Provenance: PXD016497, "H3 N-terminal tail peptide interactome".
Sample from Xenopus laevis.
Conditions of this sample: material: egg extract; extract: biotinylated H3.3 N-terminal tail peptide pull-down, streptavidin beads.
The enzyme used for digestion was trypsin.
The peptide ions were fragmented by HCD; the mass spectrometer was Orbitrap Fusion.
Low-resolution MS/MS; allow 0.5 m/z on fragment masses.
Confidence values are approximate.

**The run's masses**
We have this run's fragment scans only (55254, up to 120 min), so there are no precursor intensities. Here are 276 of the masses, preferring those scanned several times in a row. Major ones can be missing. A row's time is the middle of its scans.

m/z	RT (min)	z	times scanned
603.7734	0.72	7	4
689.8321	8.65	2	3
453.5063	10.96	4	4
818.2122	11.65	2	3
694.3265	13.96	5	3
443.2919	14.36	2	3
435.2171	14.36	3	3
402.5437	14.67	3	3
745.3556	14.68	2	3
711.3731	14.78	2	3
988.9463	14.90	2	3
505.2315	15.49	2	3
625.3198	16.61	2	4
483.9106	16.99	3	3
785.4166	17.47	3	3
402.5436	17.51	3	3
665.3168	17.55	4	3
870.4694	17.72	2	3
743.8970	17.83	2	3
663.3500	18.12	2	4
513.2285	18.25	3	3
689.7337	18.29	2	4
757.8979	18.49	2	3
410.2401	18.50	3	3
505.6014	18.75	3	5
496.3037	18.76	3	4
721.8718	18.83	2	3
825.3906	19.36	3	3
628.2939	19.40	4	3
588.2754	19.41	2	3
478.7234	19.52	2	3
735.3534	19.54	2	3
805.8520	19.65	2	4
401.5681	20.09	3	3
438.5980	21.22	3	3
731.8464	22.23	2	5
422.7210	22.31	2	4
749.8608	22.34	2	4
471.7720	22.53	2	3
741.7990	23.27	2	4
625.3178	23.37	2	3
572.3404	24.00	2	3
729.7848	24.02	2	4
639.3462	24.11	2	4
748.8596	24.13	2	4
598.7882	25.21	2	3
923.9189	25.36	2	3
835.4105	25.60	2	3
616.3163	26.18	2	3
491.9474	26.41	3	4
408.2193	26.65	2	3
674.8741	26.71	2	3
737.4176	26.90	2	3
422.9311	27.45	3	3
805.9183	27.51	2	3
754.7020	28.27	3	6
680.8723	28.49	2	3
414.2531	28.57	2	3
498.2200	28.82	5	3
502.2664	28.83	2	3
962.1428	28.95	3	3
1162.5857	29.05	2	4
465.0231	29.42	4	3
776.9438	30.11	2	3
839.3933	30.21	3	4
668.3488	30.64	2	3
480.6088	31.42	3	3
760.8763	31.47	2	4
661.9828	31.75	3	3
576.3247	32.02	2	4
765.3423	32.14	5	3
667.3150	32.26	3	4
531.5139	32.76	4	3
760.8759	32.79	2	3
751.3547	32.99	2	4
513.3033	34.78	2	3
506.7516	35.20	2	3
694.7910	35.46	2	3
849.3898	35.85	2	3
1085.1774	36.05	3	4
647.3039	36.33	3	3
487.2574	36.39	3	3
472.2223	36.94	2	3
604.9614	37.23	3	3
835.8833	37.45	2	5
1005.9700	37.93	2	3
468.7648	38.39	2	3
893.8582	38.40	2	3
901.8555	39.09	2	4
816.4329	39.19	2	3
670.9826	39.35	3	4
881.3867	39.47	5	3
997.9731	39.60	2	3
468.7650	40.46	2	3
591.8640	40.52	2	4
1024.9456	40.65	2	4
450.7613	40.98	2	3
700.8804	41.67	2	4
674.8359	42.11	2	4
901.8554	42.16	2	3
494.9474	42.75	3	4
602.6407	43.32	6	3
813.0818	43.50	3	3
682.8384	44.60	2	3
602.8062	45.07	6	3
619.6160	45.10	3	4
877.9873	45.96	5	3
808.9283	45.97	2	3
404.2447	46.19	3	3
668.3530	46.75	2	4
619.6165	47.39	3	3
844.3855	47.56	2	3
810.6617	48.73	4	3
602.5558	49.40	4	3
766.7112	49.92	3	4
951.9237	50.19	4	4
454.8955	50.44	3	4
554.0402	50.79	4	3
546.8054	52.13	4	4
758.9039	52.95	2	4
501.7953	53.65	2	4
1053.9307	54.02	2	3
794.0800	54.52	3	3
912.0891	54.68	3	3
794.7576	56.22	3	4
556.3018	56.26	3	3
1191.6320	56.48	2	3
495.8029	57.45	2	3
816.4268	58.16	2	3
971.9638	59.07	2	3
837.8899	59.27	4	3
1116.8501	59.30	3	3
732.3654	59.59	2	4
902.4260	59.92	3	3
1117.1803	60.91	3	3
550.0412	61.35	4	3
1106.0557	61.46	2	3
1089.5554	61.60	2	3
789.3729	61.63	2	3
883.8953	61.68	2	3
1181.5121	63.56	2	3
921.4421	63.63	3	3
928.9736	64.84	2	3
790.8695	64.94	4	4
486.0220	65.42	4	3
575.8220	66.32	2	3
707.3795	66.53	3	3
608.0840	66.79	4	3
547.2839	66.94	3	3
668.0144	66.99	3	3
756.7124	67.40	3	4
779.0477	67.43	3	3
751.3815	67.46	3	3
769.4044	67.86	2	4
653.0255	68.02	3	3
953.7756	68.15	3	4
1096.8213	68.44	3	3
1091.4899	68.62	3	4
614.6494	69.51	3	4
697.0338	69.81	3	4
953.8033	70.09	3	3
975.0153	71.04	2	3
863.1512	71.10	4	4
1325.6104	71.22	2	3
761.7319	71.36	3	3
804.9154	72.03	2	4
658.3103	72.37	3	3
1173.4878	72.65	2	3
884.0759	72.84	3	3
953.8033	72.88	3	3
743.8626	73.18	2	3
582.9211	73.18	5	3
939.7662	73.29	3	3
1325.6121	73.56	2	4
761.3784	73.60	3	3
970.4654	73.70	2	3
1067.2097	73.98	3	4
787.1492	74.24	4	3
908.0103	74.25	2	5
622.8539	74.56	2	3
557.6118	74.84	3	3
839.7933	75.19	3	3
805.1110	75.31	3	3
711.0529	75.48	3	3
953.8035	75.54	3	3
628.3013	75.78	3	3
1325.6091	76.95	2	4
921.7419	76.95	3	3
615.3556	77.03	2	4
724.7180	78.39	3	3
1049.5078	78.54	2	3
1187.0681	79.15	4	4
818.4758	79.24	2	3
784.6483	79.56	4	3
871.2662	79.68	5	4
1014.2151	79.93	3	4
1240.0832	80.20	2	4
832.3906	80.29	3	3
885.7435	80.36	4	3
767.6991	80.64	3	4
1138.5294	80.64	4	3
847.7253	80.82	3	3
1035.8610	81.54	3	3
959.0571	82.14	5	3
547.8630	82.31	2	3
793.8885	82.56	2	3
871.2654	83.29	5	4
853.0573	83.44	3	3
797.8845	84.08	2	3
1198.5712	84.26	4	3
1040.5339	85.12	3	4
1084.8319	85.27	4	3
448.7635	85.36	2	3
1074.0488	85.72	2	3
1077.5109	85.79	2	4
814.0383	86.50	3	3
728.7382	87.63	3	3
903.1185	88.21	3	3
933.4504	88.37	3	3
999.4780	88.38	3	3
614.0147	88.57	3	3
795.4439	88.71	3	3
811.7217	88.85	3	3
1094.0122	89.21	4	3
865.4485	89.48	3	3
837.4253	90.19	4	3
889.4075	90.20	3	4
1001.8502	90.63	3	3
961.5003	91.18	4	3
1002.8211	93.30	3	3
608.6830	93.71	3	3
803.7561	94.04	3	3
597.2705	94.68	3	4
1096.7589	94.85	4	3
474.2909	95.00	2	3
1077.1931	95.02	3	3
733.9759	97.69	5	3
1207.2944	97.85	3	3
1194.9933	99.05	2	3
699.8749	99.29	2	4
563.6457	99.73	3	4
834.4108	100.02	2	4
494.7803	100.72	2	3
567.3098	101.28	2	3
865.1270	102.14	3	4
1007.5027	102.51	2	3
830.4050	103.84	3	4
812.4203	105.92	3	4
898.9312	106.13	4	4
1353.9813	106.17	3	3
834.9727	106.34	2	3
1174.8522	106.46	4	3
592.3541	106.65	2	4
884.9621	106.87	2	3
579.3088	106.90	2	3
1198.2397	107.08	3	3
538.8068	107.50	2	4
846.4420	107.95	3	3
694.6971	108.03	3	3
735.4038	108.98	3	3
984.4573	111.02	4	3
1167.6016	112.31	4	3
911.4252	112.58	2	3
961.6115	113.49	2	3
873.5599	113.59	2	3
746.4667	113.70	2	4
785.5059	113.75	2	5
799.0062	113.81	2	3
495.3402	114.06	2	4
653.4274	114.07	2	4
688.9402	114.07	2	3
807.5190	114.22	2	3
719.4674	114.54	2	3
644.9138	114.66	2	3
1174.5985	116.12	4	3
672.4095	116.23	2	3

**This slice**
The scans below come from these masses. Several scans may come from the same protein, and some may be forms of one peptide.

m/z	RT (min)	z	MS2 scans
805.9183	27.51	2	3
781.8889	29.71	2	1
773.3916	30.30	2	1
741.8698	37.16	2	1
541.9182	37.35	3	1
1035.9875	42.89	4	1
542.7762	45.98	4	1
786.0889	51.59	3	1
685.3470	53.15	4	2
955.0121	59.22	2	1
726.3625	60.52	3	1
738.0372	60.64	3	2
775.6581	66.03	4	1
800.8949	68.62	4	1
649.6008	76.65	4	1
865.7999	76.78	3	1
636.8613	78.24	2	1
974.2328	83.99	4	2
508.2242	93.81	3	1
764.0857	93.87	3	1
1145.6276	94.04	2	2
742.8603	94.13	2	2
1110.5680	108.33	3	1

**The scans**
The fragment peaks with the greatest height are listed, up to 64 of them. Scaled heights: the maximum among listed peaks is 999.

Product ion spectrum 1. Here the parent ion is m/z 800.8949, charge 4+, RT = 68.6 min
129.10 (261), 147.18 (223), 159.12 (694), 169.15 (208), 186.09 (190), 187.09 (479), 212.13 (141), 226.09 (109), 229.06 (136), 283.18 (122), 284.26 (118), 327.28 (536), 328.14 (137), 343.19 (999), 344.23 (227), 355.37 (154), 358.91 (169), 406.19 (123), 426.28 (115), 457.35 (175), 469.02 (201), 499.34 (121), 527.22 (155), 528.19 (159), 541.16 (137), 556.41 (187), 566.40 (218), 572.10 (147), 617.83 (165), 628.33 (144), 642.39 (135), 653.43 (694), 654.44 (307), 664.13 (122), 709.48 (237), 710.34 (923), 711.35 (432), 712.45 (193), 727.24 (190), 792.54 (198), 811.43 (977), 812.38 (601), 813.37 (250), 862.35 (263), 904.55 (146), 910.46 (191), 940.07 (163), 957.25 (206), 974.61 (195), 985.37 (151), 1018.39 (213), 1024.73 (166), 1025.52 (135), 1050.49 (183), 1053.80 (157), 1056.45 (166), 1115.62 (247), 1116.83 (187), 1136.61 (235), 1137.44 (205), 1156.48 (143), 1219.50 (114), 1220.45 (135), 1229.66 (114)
Putative peptide: SVGDGETVEFDVVEGEKGAEAANVTGPGGVPVK
Certainty: almost certain, 99%
Not ruled out: none close
Protein: Y-box-binding protein 2-B (ybx2-b, P45441) (or a close relative)
Annotated peaks: 147.18 (y1); 343.19 (y3); 499.34 (y5); 556.41 (y6); 653.43 (y7); 327.28 (y7^2); 710.34 (y8); 811.43 (y9); 406.19 (y9^2); 910.46 (y10); 187.09 (b2); 1136.61 (b11); 1018.39 (b20^2); 1053.80 (b21^2); 129.10 (y1-18); 229.06 (y2-17); 169.15 (b2-18); 226.09 (b3-18); 527.22 (b6-18); 628.33 (b7-18); 727.24 (b8-18); 159.12 (a2); 1024.73 (y11 or y22-17^2); 654.44 (y7 iso1); 711.35 (y8 iso1); 812.38 (y9 iso1); 1137.44 (b11 iso1)

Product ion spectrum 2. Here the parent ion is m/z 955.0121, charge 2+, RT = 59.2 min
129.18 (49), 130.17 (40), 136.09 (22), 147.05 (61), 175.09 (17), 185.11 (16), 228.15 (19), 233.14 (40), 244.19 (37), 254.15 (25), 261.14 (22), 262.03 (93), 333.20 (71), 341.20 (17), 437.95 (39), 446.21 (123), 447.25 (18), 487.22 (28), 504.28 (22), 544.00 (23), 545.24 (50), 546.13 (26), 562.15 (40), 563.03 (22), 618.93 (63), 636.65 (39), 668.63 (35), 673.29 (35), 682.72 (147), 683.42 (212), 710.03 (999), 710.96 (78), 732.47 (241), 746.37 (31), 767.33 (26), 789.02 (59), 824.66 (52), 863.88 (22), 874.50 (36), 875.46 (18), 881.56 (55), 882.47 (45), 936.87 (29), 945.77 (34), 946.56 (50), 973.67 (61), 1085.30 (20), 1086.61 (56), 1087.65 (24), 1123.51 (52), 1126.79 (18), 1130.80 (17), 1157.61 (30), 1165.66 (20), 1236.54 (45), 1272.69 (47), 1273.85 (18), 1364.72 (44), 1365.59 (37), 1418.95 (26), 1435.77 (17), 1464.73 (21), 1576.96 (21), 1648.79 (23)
Putative peptide: FIDDPRHIEIQVLADK
Certainty: almost certain, 99%
Not ruled out: none close
Protein: Propionyl-CoA carboxylase alpha chain, mitochondrial (pcca.L, A0A1L8HH71)
Annotated peaks: 147.05 (y1); 262.03 (y2); 333.20 (y3); 446.21 (y4); 545.24 (y5); 673.29 (y6); 1418.95 (y12); 710.03 (y12^2); 767.33 (y13^2); 1648.79 (y14); 261.14 (b2); 1123.51 (b9); 1236.54 (b10); 1364.72 (b11); 682.72 (b11^2); 732.47 (b12^2); 1576.96 (b13); 129.18 (y1-18); 233.14 (a2); 447.25 (y4 iso1); 1365.59 (b11 iso1)

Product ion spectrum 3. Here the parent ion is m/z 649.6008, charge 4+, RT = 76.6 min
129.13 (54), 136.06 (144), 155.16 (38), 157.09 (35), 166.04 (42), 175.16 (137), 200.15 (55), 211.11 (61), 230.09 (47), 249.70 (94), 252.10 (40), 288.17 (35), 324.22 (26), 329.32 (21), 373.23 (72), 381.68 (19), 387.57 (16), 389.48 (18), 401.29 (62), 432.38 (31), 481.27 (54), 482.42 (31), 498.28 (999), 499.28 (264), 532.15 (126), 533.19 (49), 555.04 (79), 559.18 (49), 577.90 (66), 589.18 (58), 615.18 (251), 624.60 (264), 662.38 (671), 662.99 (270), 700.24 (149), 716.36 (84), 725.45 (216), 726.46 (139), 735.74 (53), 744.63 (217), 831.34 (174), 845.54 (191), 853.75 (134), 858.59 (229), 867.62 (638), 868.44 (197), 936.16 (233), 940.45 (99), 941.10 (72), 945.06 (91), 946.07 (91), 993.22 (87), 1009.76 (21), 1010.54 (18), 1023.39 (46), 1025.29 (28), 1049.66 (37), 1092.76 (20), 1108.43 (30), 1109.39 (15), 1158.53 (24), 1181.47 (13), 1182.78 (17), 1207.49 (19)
Putative peptide: RMEDALDNYVIRGVTHNIPLLR
Certainty: almost certain, 99%
Not ruled out: none close
Protein: Propionyl-CoA carboxylase alpha chain, mitochondrial (pcca.L, A0A1L8HH71)
Annotated peaks: 175.16 (y1); 401.29 (y3); 498.28 (y4); 249.70 (y4^2); 725.45 (y6); 744.63 (y13^2); 940.45 (y16^2); 532.15 (b4); 716.36 (b6); 831.34 (b7); 1108.43 (b9); 1207.49 (b10); 867.62 (b15^2); 936.16 (b16^2); 624.60 (b16^3); 993.22 (b17^2); 662.38 (b17^3); 1049.66 (b18^2); 700.24 (b18^3); 157.09 (y1-18); 481.27 (y4-17); 845.54 (y7-17); 858.59 (b15-18^2); 129.13 (a1); 136.06 (Imm-Y); 499.28 (y4 iso1); 533.19 (b4 iso1); 1109.39 (b9 iso1)

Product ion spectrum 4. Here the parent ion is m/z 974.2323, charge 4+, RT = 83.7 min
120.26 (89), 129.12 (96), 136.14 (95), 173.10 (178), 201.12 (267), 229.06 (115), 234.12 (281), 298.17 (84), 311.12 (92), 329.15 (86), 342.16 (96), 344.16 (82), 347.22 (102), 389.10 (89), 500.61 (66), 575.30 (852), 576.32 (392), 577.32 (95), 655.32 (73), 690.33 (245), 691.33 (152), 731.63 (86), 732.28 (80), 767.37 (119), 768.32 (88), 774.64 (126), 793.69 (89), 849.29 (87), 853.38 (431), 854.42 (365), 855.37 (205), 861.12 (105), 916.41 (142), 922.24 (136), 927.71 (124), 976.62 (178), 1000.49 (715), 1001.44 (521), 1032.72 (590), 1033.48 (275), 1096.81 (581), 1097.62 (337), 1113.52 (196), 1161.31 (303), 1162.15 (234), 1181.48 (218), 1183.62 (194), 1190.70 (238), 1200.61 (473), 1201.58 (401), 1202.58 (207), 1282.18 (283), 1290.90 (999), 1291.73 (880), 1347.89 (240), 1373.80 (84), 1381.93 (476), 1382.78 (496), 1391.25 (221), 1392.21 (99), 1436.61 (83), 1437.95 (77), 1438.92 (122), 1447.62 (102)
Putative peptide: LSQYQEPHSLPGVRVDSGIQEGSDISIFYDPMISK isolated at M+1
Certainty: more likely than not, 75%
Not ruled out: LSQYQEPHSLPGVRVDSGIQ[Deamidated]EGSDISIFYDPMISK (less likely, 5%)
Protein: Propionyl-CoA carboxylase alpha chain, mitochondrial (pcca.L, A0A1L8HH71)
Annotated peaks, assuming the first: 234.12 (y2); 347.22 (y3); 575.30 (y5); 690.33 (y6); 853.38 (y7); 1000.49 (y8); 500.61 (y8^2); 1113.52 (y9); 1200.61 (y10); 201.12 (b2); 329.15 (b3); 1436.61 (b13); 1032.72 (b19^2); 1096.81 (b20^2); 731.63 (b20^3); 1161.31 (b21^2); 774.64 (b21^3); 793.69 (b22^3); 1290.90 (b24^2); 927.71 (b26^3); 129.12 (y1-18); 311.12 (b3-18); 732.28 (b6-17); 1381.93 (b26-18^2); 173.10 (a2); 136.14 (Imm-Y); 576.32 (y5 iso1); 1001.44 (y8 iso1); 1201.58 (y10 iso1)

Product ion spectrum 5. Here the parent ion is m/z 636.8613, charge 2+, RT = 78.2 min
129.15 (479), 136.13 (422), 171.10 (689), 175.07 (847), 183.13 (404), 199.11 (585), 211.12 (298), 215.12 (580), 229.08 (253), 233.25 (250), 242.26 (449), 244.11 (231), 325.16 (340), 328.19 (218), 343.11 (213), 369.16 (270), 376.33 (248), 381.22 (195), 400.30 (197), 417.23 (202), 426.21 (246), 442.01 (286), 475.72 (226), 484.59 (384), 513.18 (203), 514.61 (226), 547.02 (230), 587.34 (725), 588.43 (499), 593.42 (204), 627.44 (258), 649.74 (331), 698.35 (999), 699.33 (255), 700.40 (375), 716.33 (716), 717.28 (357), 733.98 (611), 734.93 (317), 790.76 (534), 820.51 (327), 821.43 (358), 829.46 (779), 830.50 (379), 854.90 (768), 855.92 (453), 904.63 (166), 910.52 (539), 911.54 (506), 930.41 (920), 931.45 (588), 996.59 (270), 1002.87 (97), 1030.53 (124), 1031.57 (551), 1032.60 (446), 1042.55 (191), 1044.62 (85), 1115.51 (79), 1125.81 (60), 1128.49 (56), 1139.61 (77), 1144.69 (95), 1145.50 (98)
Putative peptide: GALTTIEGILER
Certainty: almost certain, 99%
Not ruled out: none close
Protein: Zinc finger protein ZPR1 (zpr1.L, B1H1S5)
Annotated peaks: 175.07 (y1); 417.23 (y3); 587.34 (y5); 716.33 (y6); 829.46 (y7); 930.41 (y8); 1031.57 (y9); 1144.69 (y10); 129.15 (b2); 242.26 (b3); 343.11 (b4); 400.30 (y3-17); 325.16 (b4-18); 426.21 (b5-18); 717.28 (y6 iso1); 830.50 (y7 iso1); 931.45 (y8 iso1); 1032.60 (y9 iso1)

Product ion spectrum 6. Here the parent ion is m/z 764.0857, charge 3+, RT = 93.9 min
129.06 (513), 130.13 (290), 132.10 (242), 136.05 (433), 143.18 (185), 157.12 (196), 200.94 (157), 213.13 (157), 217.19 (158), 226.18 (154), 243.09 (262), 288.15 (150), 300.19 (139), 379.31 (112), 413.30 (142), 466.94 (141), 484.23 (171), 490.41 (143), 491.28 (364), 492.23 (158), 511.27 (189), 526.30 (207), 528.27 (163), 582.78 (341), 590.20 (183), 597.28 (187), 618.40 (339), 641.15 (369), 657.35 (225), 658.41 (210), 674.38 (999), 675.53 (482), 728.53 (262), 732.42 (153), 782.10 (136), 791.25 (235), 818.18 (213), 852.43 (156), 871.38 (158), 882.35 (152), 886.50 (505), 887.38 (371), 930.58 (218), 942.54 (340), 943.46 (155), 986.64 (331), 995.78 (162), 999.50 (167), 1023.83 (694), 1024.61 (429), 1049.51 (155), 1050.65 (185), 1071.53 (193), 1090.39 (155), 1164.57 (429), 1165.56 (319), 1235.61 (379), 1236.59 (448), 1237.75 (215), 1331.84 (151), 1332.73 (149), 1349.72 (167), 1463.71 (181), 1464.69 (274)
Putative peptide: AYVRLAPDYDALDVANKIGII
Certainty: almost certain, 99%
Not ruled out: none close
Protein: Large ribosomal subunit protein uL23 (rpl23a.L, A0A1L8H4S4)
Annotated peaks: 132.10 (y1); 728.53 (y7); 942.54 (y9); 528.27 (y10^2); 490.41 (b4); 674.38 (b6); 886.50 (b8); 1049.51 (b9); 1164.57 (b10); 582.78 (b10^2); 1235.61 (b11); 618.40 (b11^2); 1463.71 (b13); 732.42 (b13^2); 782.10 (b14^2); 1023.83 (b19^2); 526.30 (y5-17); 217.19 (b2-18); 657.35 (y6 or b6-17); 1071.53 (b20-17^2 or b20-18^2); 136.05 (Imm-Y); 675.53 (b6 iso1); 943.46 (y9 iso1); 1165.56 (b10 iso1)

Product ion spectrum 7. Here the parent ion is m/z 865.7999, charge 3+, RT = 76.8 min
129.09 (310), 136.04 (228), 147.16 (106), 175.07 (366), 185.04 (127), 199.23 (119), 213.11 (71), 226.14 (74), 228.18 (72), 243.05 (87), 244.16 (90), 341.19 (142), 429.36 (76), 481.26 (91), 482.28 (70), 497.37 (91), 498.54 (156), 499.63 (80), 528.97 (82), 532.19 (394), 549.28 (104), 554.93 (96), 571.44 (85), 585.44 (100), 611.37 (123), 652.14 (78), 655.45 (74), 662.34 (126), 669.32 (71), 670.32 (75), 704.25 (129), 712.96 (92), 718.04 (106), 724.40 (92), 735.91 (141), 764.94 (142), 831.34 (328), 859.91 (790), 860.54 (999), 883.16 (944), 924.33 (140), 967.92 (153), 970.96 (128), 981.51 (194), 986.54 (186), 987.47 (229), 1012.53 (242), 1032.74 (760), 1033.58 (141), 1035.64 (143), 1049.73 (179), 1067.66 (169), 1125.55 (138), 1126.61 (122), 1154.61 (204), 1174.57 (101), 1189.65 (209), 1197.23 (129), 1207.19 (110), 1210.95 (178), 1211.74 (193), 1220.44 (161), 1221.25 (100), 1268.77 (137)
Same neutral mass as scan 3, at another charge and at about the same time. The peaks in common include scan 3's b4, b7, b18^2, y1 and y4.
Putative peptide: RMEDALDNYVIRGVTHNIPLLR
Certainty: highly likely, 90%
Not ruled out: none close
Protein: Propionyl-CoA carboxylase alpha chain, mitochondrial (pcca.L, A0A1L8HH71)
Annotated peaks: 175.07 (y1); 498.54 (y4); 611.37 (y5); 883.16 (y15^2); 1032.74 (y18^2); 1220.44 (y21^2); 532.19 (b4); 831.34 (b7); 554.93 (b9^2); 1049.73 (b18^2); 481.26 (y4-17); 129.09 (a1); 1154.61 (y20^2 or b20^2); 859.91 (prec-18^3); 136.04 (Imm-Y)

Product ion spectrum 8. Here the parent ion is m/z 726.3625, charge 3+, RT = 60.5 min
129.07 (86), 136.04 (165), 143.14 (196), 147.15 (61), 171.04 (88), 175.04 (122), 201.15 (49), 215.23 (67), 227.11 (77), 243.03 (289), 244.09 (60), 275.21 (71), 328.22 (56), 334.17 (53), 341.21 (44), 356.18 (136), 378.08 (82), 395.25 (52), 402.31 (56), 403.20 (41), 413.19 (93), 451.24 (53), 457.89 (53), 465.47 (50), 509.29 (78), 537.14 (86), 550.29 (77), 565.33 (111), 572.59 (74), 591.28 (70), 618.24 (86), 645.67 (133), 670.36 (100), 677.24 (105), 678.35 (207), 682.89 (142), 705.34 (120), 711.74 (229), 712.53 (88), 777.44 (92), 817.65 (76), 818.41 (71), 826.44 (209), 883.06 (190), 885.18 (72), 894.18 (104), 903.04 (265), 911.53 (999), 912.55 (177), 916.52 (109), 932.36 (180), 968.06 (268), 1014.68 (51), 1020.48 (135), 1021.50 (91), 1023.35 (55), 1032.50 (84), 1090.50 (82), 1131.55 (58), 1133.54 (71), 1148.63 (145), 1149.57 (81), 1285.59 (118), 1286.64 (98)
Putative peptide: [Acetyl]-AELGLNDHHQNEVINYIR
Certainty: almost certain, 99%
Not ruled out: none close
Protein: Leucine zipper transcription factor-like protein 1 (XELAEV_18031302mg, A0A974HFM3)
Annotated peaks: 175.04 (y1); 451.24 (y3); 565.33 (y4); 678.35 (y5); 777.44 (y6); 1020.48 (y8); 1148.63 (y9); 1285.59 (y10); 711.74 (y11^2); 826.44 (y13^2); 883.06 (y14^2); 911.53 (y15^2); 968.06 (y16^2); 645.67 (y16^3); 1032.50 (y17^2); 243.03 (b2); 356.18 (b3); 413.19 (b4); 378.08 (b7^2); 1131.55 (y9-17); 395.25 (b4-18); 328.22 (a3); 136.04 (Imm-Y); 1021.50 (y8 iso1); 1149.57 (y9 iso1); 1286.64 (y10 iso1)

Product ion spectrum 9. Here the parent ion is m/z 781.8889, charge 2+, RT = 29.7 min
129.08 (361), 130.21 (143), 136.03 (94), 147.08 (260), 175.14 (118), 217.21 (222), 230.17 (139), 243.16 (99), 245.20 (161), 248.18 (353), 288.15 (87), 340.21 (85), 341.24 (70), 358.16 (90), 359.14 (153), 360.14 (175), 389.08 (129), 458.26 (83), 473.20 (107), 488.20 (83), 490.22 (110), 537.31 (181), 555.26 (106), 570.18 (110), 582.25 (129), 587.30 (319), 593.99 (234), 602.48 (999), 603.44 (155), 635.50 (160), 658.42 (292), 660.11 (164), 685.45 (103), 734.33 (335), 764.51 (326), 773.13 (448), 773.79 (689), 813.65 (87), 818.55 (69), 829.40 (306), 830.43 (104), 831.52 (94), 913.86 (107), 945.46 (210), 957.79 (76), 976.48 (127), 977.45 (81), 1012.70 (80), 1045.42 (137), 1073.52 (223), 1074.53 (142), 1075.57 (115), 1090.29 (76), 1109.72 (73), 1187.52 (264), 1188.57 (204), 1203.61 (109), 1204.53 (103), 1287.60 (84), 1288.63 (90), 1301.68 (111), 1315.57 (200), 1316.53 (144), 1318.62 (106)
Putative peptide: PFDARFPNQNQTK
Certainty: almost certain, 99%
Not ruled out: none close
Protein: Cytochrome c oxidase subunit (cox6b1.S, A2RVB6)
Annotated peaks: 147.08 (y1); 248.18 (y2); 490.22 (y4); 829.40 (y7); 976.48 (y8); 1203.61 (y10); 602.48 (y10^2); 1318.62 (y11); 660.11 (y11^2); 245.20 (b2); 360.14 (b3); 587.30 (b5); 734.33 (b6); 945.46 (b8); 1073.52 (b9); 537.31 (b9^2); 1187.52 (b10); 1315.57 (b11); 658.42 (b11^2); 129.08 (y1-18); 230.17 (y2-18); 358.16 (y3-18); 359.14 (y3-17); 570.18 (b5-17); 217.21 (a2); 1287.60 (a11); 473.20 (y4-17 or b8^2); 773.13 (prec-18^2); 773.79 (prec-17^2); 830.43 (y7 iso1); 977.45 (y8 iso1); 1074.53 (b9 iso1); 1188.57 (b10 iso1); 1204.53 (y10 iso1); 1316.53 (b11 iso1)

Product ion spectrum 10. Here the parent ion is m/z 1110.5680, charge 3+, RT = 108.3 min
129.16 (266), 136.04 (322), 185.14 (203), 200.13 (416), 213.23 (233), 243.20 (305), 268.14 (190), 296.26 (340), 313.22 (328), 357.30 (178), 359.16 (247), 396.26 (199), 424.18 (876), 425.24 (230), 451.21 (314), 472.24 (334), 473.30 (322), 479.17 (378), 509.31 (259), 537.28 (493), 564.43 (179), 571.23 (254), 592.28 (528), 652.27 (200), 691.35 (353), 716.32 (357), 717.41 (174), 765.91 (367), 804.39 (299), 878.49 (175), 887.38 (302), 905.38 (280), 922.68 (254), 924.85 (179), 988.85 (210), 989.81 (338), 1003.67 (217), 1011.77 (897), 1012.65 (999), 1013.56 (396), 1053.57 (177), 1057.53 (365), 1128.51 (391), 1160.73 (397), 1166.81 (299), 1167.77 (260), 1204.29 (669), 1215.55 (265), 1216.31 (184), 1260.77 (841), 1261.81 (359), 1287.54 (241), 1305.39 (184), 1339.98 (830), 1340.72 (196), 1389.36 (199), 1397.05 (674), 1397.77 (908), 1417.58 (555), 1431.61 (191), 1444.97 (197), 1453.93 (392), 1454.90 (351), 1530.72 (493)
Putative peptide: [Gln->pyro-Glu]-QLAQIDGTLSTIEFQREALENANTNTEVLK
Certainty: highly likely, 90%
Not ruled out: none close
Protein: Charged multivesicular body protein 4b (chmp4b, Q5XGW6)
Annotated peaks: 359.16 (y3); 804.39 (y7); 988.85 (y17^2); 1053.57 (y18^2); 1160.73 (y20^2); 1204.29 (y21^2); 1260.77 (y22^2); 1339.98 (y24^2); 1397.05 (y25^2); 1453.93 (y26^2); 296.26 (b3); 424.18 (b4); 537.28 (b5); 652.27 (b6); 129.16 (y1-18); 571.23 (y5-18); 1215.55 (y11-17); 1444.97 (y26-18^2); 691.35 (b7-18); 905.38 (b9-18); 1305.39 (b24-18^2); 268.14 (a3); 396.26 (a4); 509.31 (a5); 425.24 (b4 iso1)

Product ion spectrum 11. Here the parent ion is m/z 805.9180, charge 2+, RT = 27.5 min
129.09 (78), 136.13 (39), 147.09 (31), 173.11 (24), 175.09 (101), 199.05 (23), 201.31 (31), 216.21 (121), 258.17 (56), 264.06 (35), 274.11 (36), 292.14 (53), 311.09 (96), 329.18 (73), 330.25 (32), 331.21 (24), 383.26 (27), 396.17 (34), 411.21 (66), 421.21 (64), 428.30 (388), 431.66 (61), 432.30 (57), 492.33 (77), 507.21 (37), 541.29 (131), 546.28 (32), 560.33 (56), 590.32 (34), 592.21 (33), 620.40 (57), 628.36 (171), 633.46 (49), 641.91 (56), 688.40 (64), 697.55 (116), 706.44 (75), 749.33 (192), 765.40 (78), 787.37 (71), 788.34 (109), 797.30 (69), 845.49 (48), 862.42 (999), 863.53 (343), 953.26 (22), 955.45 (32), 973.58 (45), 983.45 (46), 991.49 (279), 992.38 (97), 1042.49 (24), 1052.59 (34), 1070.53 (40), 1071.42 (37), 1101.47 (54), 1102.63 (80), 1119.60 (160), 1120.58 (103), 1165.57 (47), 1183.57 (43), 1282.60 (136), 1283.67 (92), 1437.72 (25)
Putative peptide: LSQYQEPHSLPGVR
Certainty: almost certain, 99%
Not ruled out: none close
Protein: Propionyl-CoA carboxylase alpha chain, mitochondrial (pcca.L, A0A1L8HH71)
Annotated peaks: 175.09 (y1); 274.11 (y2); 331.21 (y3); 428.30 (y4); 541.29 (y5); 628.36 (y6); 765.40 (y7); 383.26 (y7^2); 862.42 (y8); 991.49 (y9); 1119.60 (y10); 560.33 (y10^2); 1282.60 (y11); 641.91 (y11^2); 329.18 (b3); 620.40 (b5); 749.33 (b6); 983.45 (b8); 1070.53 (b9); 1183.57 (b10); 411.21 (y4-17); 845.49 (y8-17); 973.58 (y9-18); 1101.47 (y10-18); 1102.63 (y10-17); 311.09 (b3-18); 1052.59 (b9-18); 1165.57 (b10-18); 173.11 (a2); 955.45 (a8); 1042.49 (a9); 136.13 (Imm-Y); 863.53 (y8 iso1); 992.38 (y9 iso1); 1120.58 (y10 iso1); 1283.67 (y11 iso1)

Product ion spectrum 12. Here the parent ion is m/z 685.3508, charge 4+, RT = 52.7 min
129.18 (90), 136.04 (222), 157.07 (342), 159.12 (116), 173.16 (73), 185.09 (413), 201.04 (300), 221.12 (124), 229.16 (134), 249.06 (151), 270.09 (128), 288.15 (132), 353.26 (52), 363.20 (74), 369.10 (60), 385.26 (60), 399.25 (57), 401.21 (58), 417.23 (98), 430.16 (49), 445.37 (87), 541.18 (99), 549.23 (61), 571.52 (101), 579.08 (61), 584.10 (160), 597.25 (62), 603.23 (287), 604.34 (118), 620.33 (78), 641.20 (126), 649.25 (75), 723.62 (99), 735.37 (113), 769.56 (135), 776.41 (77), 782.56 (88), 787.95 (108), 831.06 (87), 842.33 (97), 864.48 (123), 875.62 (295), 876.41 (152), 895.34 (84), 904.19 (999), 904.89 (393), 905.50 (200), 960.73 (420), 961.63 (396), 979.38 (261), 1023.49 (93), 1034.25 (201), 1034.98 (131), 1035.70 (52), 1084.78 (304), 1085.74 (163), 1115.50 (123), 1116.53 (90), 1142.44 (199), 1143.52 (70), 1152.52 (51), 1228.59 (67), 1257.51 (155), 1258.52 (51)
Putative peptide: LAAESVTFIGPDTHAIHAMGDKIESK
Certainty: almost certain, 99%
Not ruled out: none close
Protein: Propionyl-CoA carboxylase alpha chain, mitochondrial (pcca.L, A0A1L8HH71)
Annotated peaks: 363.20 (y3); 776.41 (y7); 1115.50 (y10); 1228.59 (y11); 769.56 (y14^2); 875.62 (y16^2); 584.10 (y16^3); 904.19 (y17^2); 603.23 (y17^3); 960.73 (y18^2); 1034.25 (y19^2); 1084.78 (y20^2); 723.62 (y20^3); 185.09 (b2); 385.26 (b4); 157.07 (a2); 1116.53 (y10 iso1)

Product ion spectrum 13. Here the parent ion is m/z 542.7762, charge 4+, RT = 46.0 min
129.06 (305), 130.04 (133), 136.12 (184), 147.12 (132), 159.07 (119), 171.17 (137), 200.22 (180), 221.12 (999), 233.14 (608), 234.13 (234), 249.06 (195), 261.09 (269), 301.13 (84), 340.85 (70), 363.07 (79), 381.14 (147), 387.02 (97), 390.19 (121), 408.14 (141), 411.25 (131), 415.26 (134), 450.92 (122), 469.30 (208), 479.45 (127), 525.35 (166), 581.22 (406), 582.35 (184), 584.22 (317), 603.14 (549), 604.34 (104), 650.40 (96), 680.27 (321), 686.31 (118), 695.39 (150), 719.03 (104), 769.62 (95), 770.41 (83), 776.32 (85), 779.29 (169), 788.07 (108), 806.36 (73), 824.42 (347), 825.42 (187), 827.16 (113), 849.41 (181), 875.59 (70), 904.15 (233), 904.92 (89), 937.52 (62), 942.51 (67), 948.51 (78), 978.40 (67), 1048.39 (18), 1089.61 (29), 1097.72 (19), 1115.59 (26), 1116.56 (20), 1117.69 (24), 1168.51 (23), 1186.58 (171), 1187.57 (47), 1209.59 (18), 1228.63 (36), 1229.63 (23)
Against scan 12, this peptide measures about 570.30 Da lighter. Recurring here: that scan's y3, y7, y10, y11, y14^2, y16^2, y16^3 and y17^2.
Putative peptide: TFIGPDTHAIHAMGDKIESK
Certainty: almost certain, 99%
Not ruled out: none close
Protein: Propionyl-CoA carboxylase alpha chain, mitochondrial (pcca.L, A0A1L8HH71)
Annotated peaks: 147.12 (y1); 363.07 (y3); 776.32 (y7); 978.40 (y9); 1115.59 (y10); 1228.63 (y11); 650.40 (y12^2); 719.03 (y13^2); 769.62 (y14^2); 827.16 (y15^2); 875.59 (y16^2); 584.22 (y16^3); 904.15 (y17^2); 249.06 (b2); 129.06 (y1-18); 221.12 (a2); 603.14 (y17^3 or b17^3); 1116.56 (y10 iso1); 1229.63 (y11 iso1)

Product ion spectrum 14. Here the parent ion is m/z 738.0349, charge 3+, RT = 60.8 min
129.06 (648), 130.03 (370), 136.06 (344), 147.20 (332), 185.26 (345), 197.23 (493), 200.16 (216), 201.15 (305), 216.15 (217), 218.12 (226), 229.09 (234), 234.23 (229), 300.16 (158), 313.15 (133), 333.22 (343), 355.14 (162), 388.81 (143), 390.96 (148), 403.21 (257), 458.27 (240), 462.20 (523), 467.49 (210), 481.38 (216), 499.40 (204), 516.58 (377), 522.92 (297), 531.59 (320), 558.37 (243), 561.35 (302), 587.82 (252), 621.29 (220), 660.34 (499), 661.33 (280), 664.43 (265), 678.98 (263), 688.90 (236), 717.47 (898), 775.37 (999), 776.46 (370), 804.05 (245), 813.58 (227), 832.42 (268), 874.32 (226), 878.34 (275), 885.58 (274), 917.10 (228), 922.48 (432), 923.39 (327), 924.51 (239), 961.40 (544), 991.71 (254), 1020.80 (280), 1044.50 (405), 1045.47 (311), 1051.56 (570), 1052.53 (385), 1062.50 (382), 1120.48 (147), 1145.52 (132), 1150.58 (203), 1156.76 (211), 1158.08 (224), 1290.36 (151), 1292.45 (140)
Putative peptide: FLRSVGDGETVEFDVVEGEK
Certainty: highly likely, 90%
Not ruled out: none close
Protein: Y-box-binding protein 2-B (ybx2-b, P45441) (or a close relative)
Annotated peaks: 147.20 (y1); 333.22 (y3); 462.20 (y4); 561.35 (y5); 922.48 (y8); 1051.56 (y9); 1150.58 (y10); 832.42 (b8); 961.40 (b9); 481.38 (b9^2); 1062.50 (b10); 531.59 (b10^2); 129.06 (y1-18); 1044.50 (b10-18); 522.92 (b10-18^2); 660.34 (y6 or b6); 775.37 (y7 or b7); 923.39 (y8 iso1); 1045.47 (b10-18 iso1); 1052.53 (y9 iso1)

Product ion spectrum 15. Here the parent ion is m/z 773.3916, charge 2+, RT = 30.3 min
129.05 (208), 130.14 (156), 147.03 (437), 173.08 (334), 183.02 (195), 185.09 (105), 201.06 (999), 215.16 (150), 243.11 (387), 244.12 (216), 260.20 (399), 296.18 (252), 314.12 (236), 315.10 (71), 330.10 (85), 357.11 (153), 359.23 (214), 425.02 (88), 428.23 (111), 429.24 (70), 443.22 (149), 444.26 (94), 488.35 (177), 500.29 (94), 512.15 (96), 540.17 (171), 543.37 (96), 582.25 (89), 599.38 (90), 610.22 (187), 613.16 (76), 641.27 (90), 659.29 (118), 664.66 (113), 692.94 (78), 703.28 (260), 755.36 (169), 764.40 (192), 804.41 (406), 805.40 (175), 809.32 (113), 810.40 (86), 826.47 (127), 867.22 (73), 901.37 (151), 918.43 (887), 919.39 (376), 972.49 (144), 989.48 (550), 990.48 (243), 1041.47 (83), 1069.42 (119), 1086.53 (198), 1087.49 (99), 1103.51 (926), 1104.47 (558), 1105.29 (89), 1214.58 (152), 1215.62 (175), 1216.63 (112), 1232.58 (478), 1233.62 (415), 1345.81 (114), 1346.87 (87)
Putative peptide: EALENANTNTEVLK
Certainty: almost certain, 99%
Not ruled out: none close
Protein: Charged multivesicular body protein 4b (chmp4b, Q5XGW6)
Annotated peaks: 147.03 (y1); 260.20 (y2); 359.23 (y3); 488.35 (y4); 703.28 (y6); 804.41 (y7); 918.43 (y8); 989.48 (y9); 1103.51 (y10); 1232.58 (y11); 201.06 (b2); 314.12 (b3); 443.22 (b4); 129.05 (y1-18); 243.11 (y2-17); 972.49 (y9-17); 1086.53 (y10-17); 543.37 (y10-18^2); 1214.58 (y11-18); 183.02 (b2-18); 296.18 (b3-18); 540.17 (b5-17); 610.22 (b6-18); 1041.47 (b10-17); 173.08 (a2); 764.40 (prec-18^2); 805.40 (y7 iso1); 919.39 (y8 iso1); 990.48 (y9 iso1); 1087.49 (y10-17 iso1); 1104.47 (y10 iso1); 1233.62 (y11 iso1)

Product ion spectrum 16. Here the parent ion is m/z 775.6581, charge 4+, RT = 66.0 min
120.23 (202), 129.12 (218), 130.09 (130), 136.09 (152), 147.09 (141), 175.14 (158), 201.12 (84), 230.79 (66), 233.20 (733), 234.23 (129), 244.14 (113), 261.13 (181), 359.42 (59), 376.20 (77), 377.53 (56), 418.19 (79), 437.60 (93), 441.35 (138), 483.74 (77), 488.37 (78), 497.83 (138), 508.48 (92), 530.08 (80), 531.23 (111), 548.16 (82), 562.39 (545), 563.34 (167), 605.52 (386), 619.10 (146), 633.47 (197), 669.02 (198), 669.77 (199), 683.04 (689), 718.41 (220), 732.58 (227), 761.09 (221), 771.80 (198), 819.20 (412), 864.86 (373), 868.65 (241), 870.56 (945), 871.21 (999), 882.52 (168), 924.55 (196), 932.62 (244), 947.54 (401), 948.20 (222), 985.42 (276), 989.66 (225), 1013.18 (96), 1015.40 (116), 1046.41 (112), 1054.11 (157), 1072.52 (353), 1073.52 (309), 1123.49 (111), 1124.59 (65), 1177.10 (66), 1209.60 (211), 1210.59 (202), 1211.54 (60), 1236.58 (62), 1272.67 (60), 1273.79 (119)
Relative to scan 2, the neutral mass is about 1190.59 Da heavier. The peaks in common include that scan's b2, b9, b10, b11^2 and b12^2.
Putative peptide: FIDDPRHIEIQVLADKHGNALWLNER
Certainty: almost certain, 99%
Not ruled out: none close
Protein: Propionyl-CoA carboxylase alpha chain, mitochondrial (pcca.L, A0A1L8HH71)
Annotated peaks: 175.14 (y1); 418.19 (y3); 531.23 (y4); 359.42 (y5^2); 1015.40 (y8); 508.48 (y8^2); 1072.52 (y9); 1209.60 (y10); 605.52 (y10^2); 819.20 (y14^2); 868.65 (y15^2); 932.62 (y16^2); 870.56 (y22^3); 947.54 (y24^3); 261.13 (b2); 376.20 (b3); 441.35 (b7^2); 497.83 (b8^2); 1123.49 (b9); 562.39 (b9^2); 1236.58 (b10); 619.10 (b10^2); 683.04 (b11^2); 732.58 (b12^2); 233.20 (a2); 1124.59 (b9 iso1); 1210.59 (y10 iso1)

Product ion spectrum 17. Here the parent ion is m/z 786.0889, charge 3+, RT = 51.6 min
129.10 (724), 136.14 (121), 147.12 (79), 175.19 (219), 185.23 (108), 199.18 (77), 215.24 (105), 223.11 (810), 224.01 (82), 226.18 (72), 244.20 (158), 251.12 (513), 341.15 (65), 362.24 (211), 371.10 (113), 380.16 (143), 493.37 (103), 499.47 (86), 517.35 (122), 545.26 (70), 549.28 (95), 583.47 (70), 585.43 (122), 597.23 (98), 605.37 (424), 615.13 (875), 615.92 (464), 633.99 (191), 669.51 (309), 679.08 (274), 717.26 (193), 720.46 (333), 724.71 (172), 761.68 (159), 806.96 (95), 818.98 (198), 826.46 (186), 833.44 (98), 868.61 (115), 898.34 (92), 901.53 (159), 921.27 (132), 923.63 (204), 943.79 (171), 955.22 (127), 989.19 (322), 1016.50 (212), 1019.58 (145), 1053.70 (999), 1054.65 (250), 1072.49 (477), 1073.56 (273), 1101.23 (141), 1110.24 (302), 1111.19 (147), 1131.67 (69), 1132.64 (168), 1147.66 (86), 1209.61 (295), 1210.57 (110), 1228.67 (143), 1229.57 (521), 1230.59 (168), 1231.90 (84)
Compared with scan 16, this peptide measures about 743.36 Da lighter. The peaks in common include scan 16's y1, y9, y10, y10^2, y14^2 and y15^2. Moved by the same mass: scan 16's b9 to 380.16 (b3 here), b10 to 493.37 (b4 here).
Putative peptide: HIEIQVLADKHGNALWLNER
Certainty: almost certain, 99%
Not ruled out: none close
Protein: Propionyl-CoA carboxylase alpha chain, mitochondrial (pcca.L, A0A1L8HH71)
Annotated peaks: 175.19 (y1); 717.26 (y5); 901.53 (y7); 1072.49 (y9); 1209.61 (y10); 605.37 (y10^2); 669.51 (y11^2); 818.98 (y14^2); 868.61 (y15^2); 989.19 (y17^2); 1053.70 (y18^2); 1110.24 (y19^2); 251.12 (b2); 380.16 (b3); 493.37 (b4); 720.46 (b6); 833.44 (b7); 1019.58 (b9); 1147.66 (b10); 923.63 (y16-18^2); 1101.23 (y19-18^2); 362.24 (b3-18); 633.99 (b11-18^2); 223.11 (a2); 1073.56 (y9 iso1); 1210.57 (y10 iso1)

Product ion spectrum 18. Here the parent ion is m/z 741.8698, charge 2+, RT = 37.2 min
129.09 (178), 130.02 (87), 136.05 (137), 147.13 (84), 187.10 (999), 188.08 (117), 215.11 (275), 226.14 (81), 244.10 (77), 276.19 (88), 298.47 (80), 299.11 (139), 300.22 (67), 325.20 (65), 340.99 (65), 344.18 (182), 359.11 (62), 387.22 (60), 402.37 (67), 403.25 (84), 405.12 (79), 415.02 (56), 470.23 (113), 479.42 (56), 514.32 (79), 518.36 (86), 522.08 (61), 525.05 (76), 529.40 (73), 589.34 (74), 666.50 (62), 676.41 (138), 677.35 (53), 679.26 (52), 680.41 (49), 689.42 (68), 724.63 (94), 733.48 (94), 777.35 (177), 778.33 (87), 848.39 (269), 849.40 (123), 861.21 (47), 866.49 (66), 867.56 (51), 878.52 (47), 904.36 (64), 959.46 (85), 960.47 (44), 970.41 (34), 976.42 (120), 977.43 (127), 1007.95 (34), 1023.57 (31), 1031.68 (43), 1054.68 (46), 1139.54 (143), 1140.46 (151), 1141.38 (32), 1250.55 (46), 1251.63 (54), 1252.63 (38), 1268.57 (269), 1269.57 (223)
Putative peptide: TIEYQATSALEEK
Certainty: almost certain, 99%
Not ruled out: none close
Protein: Leucine zipper transcription factor-like protein 1 (XELAEV_18031302mg, A0A974HFM3)
Annotated peaks: 147.13 (y1); 276.19 (y2); 405.12 (y3); 518.36 (y4); 589.34 (y5); 676.41 (y6); 777.35 (y7); 848.39 (y8); 976.42 (y9); 1139.54 (y10); 1268.57 (y11); 215.11 (b2); 344.18 (b3); 129.09 (y1-18); 387.22 (y3-18); 959.46 (y9-17); 1250.55 (y11-18); 1251.63 (y11-17); 689.42 (b6-17); 187.10 (a2); 866.49 (a8); 136.05 (Imm-Y); 677.35 (y6 iso1); 778.33 (y7 iso1); 849.40 (y8 iso1); 960.47 (y9-17 iso1); 1252.63 (y11-17 iso1); 1269.57 (y11 iso1)

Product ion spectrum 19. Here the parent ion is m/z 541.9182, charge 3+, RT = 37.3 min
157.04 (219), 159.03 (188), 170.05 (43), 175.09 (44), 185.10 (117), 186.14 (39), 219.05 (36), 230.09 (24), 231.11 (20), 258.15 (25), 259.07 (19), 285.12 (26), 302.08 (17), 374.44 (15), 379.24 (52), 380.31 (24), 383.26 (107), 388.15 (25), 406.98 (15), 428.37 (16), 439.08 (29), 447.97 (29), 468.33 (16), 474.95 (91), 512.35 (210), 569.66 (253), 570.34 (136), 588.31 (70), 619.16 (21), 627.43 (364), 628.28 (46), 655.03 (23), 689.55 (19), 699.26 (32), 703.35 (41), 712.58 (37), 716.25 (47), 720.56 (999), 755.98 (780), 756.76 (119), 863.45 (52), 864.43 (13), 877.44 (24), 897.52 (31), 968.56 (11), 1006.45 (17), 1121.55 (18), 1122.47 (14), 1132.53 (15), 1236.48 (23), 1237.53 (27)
Putative peptide: IAWDDEETREGFR
Certainty: almost certain, 99%
Not ruled out: none close
Protein: Propionyl-CoA carboxylase alpha chain, mitochondrial (pcca.L, A0A1L8HH71)
Annotated peaks: 175.09 (y1); 379.24 (y3); 383.26 (y6^2); 447.97 (y7^2); 512.35 (y8^2); 569.66 (y9^2); 627.43 (y10^2); 720.56 (y11^2); 755.98 (y12^2); 185.10 (b2); 877.44 (y7-17); 1236.48 (y10-17); 716.25 (b12-18^2); 157.04 (a2 or y1-18); 474.95 (y11-18^3 or y11-17^3); 159.03 (Imm-W)

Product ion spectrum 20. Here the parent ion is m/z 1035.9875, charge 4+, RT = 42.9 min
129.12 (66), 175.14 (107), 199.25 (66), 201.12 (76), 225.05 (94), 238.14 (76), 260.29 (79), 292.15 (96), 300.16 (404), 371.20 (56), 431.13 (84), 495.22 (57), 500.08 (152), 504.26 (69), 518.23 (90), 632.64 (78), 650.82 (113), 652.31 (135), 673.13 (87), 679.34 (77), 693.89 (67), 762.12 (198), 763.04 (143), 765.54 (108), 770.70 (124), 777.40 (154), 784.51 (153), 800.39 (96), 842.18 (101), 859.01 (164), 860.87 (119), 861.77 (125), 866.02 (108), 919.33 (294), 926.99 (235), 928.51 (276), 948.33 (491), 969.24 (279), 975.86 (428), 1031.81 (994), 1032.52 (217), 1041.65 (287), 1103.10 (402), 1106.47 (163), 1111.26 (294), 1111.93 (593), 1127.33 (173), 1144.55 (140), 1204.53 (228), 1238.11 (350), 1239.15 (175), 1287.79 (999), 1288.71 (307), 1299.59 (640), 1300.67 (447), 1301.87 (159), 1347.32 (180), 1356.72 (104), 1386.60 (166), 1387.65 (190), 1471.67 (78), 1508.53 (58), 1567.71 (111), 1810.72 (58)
Putative peptide: [Acetyl]-SLGMSYKPNPNAQHPASNPGLQAGSAHSPSTSMASTAQYR
Certainty: highly likely, 90%
Not ruled out: none close
Protein: Cyclin-dependent kinase 2-associated protein (cdk2ap1.L, A0A1L8I1J6)
Annotated peaks: 175.14 (y1); 1299.59 (y12); 1386.60 (y13); 693.89 (y13^2); 1103.10 (y22^2); 1287.79 (y26^2); 859.01 (y26^3); 1111.93 (y33^3); 300.16 (b3); 431.13 (b4); 518.23 (b5); 652.31 (b12^2); 1567.71 (b14); 784.51 (b14^2); 919.33 (b27^3); 948.33 (b28^3); 1347.32 (y27-18^2); 225.05 (b2-18); 500.08 (b5-18); 969.24 (b18^2 or y19^2); 1031.81 (prec-18^4); 1300.67 (y12 iso1)

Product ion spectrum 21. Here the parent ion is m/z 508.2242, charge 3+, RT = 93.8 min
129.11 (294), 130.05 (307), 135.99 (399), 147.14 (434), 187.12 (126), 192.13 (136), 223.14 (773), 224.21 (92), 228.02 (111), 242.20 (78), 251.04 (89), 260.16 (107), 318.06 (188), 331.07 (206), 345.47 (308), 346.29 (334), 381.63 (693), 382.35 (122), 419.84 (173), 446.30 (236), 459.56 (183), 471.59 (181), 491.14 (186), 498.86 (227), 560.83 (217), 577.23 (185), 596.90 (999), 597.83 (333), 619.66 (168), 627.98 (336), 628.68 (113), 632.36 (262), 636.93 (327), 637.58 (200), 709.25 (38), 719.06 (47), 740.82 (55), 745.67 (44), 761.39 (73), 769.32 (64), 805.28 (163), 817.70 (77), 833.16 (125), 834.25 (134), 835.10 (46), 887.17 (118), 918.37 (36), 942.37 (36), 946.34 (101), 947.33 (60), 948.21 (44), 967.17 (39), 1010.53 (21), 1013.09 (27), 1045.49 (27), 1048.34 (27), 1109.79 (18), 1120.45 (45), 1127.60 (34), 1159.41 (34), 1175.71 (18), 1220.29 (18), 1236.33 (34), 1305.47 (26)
Putative peptide: SYLNMDAIMDAIK plus a calcium ion in place of two protons (+37.947 Da), site not determined
Certainty: highly likely, 90%
Not ruled out: none close
Protein: Propionyl-CoA carboxylase alpha chain, mitochondrial (pcca.L, A0A1L8HH71)
Annotated peaks: 147.14 (y1); 260.16 (y2); 331.07 (y3); 446.30 (y4); 577.23 (y5); 345.47 (y6^2); 761.39 (y7); 1045.49 (y9); 1159.41 (y10); 636.93 (y11^2); 251.04 (b2); 833.16 (b7); 946.34 (b8); 596.90 (b10^2); 632.36 (b11^2); 129.11 (y1-18); 242.20 (y2-18); 627.98 (y11-18^2); 709.25 (y12-18^2); 223.14 (a2); 381.63 (b6^2 or y7^2); 135.99 (Imm-Y); 947.33 (b8 iso1)

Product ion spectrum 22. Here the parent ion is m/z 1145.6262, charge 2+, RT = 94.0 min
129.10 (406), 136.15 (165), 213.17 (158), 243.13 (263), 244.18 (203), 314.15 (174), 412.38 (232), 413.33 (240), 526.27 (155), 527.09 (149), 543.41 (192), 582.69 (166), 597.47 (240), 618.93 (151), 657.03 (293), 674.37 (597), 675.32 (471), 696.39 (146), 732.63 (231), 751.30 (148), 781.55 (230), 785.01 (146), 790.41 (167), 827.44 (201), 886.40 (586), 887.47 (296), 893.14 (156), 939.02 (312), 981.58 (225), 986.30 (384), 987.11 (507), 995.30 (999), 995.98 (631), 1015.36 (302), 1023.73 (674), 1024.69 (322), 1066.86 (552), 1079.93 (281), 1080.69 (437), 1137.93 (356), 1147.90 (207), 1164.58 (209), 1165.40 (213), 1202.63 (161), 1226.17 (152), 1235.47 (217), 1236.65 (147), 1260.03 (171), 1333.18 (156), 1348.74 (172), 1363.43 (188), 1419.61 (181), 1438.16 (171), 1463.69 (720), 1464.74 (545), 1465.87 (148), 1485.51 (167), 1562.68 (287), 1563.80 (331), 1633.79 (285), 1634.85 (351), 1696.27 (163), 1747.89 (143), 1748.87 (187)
The same neutral mass as scan 6, in a different charge state and at about the same time. Recurring here: that scan's b6, b8, b10, b10^2, b11, b13 and b19^2.
Putative peptide: AYVRLAPDYDALDVANKIGII
Certainty: almost certain, 99%
Not ruled out: none close
Protein: Large ribosomal subunit protein uL23 (rpl23a.L, A0A1L8H4S4)
Annotated peaks: 543.41 (y5); 827.44 (y8); 674.37 (b6); 886.40 (b8); 1164.58 (b10); 582.69 (b10^2); 1235.47 (b11); 1348.74 (b12); 1463.69 (b13); 1562.68 (b14); 1633.79 (b15); 1747.89 (b16); 995.30 (b18^2); 1023.73 (b19^2); 526.27 (y5-17); 136.15 (Imm-Y); 887.47 (b8 iso1); 1236.65 (b11 iso1); 1464.74 (b13 iso1); 1563.80 (b14 iso1); 1634.85 (b15 iso1); 1748.87 (b16 iso1)

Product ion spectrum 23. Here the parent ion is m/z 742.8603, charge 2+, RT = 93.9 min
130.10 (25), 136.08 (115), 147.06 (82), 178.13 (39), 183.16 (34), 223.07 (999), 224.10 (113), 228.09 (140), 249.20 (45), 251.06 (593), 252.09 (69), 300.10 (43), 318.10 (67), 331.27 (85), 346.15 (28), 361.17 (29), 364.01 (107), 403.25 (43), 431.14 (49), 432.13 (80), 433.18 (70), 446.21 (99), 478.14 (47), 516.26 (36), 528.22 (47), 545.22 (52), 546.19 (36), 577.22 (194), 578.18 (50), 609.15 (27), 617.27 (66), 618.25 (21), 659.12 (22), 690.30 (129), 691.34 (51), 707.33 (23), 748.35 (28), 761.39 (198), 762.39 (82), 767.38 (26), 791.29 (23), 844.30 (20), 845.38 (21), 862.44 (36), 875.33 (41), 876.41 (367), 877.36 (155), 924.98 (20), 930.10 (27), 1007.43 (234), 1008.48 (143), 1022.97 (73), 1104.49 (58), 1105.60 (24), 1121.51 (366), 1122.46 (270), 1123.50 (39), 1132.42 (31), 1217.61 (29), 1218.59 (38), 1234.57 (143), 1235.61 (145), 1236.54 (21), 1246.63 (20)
Against scan 21, the neutral mass is about 37.94 Da lighter. Shared peaks include scan 21's b2, y1, y3, y4, y5 and y7. Moved by the same mass: scan 21's y9 to 1007.43, y10 to 1121.51.
Putative peptide: SYLNMDAIMDAIK
Certainty: almost certain, 99%
Not ruled out: none close
Protein: Propionyl-CoA carboxylase alpha chain, mitochondrial (pcca.L, A0A1L8HH71)
Annotated peaks: 147.06 (y1); 331.27 (y3); 446.21 (y4); 577.22 (y5); 690.30 (y6); 761.39 (y7); 876.41 (y8); 1007.43 (y9); 1121.51 (y10); 1234.57 (y11); 251.06 (b2); 364.01 (b3); 478.14 (b4); 609.15 (b5); 130.10 (y1-17); 1104.49 (y10-17); 1217.61 (y11-17); 346.15 (b3-18); 707.33 (b6-17); 223.07 (a2); 767.38 (a7); 136.08 (Imm-Y); 578.18 (y5 iso1); 691.34 (y6 iso1); 762.39 (y7 iso1); 877.36 (y8 iso1); 1008.48 (y9 iso1); 1105.60 (y10-17 iso1); 1122.46 (y10 iso1)

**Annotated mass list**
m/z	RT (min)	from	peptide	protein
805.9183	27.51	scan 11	LSQYQEPHSLPGVR	pcca.L
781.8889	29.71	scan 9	PFDARFPNQNQTK	cox6b1.S
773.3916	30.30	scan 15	EALENANTNTEVLK	chmp4b
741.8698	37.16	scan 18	TIEYQATSALEEK	Leucine zipper transcription factor-like protein 1 (A0A974HFM3)
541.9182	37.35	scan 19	IAWDDEETREGFR	pcca.L
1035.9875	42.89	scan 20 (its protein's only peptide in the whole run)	[Acetyl]-SLGMSYKPNPNAQHPASNPGLQAGSAHSPSTSMASTAQYR	cdk2ap1.L (rests on one peptide)
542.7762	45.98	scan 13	TFIGPDTHAIHAMGDKIESK	pcca.L
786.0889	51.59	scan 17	HIEIQVLADKHGNALWLNER	pcca.L
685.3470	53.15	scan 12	LAAESVTFIGPDTHAIHAMGDKIESK	pcca.L
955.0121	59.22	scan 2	FIDDPRHIEIQVLADK	pcca.L
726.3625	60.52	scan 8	[Acetyl]-AELGLNDHHQNEVINYIR	Leucine zipper transcription factor-like protein 1 (A0A974HFM3)
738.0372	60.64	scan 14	FLRSVGDGETVEFDVVEGEK	ybx2-b (or a close relative)
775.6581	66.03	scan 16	FIDDPRHIEIQVLADKHGNALWLNER	pcca.L
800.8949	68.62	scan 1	SVGDGETVEFDVVEGEKGAEAANVTGPGGVPVK	ybx2-b (or a close relative)
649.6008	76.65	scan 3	RMEDALDNYVIRGVTHNIPLLR	pcca.L
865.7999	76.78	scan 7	RMEDALDNYVIRGVTHNIPLLR	pcca.L
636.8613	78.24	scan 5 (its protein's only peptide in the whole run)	GALTTIEGILER	zpr1.L (rests on one peptide)
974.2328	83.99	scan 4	LSQYQEPHSLPGVRVDSGIQEGSDISIFYDPMISK isolated at M+1 (modification uncertain)	pcca.L
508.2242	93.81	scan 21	SYLNMDAIMDAIK with a calcium ion in place of two protons (+37.947 Da) (unlocalised)	pcca.L
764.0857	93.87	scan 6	AYVRLAPDYDALDVANKIGII	rpl23a.L
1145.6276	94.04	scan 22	AYVRLAPDYDALDVANKIGII	rpl23a.L
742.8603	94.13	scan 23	SYLNMDAIMDAIK	pcca.L
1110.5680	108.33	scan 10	[Gln->pyro-Glu]-QLAQIDGTLSTIEFQREALENANTNTEVLK	chmp4b

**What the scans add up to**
- Scans 1 and 14: 2 peptides of Y-box-binding protein 2-B (ybx2-b, P45441). These scans cover residues 82-117 of its 324 residues. Each could also come from a close relative.
- Scans 2, 3, 4, 7, 11, 12, 13, 16, 17, 19, 21 and 23: 10 peptides of Propionyl-CoA carboxylase alpha chain, mitochondrial (pcca.L, A0A1L8HH71). These scans cover residues 116-128, 152-177, 227-239, 259-284, 413-447 and 461-482 of its 724 residues.
- Scans 8 and 18: 2 peptides of Leucine zipper transcription factor-like protein 1 (XELAEV_18031302mg, A0A974HFM3). These scans cover residues 2-19 and 170-182 of its 299 residues.
- Scans 10 and 15: 2 peptides of Charged multivesicular body protein 4b (chmp4b, Q5XGW6). These scans cover residues 76-105 of its 222 residues.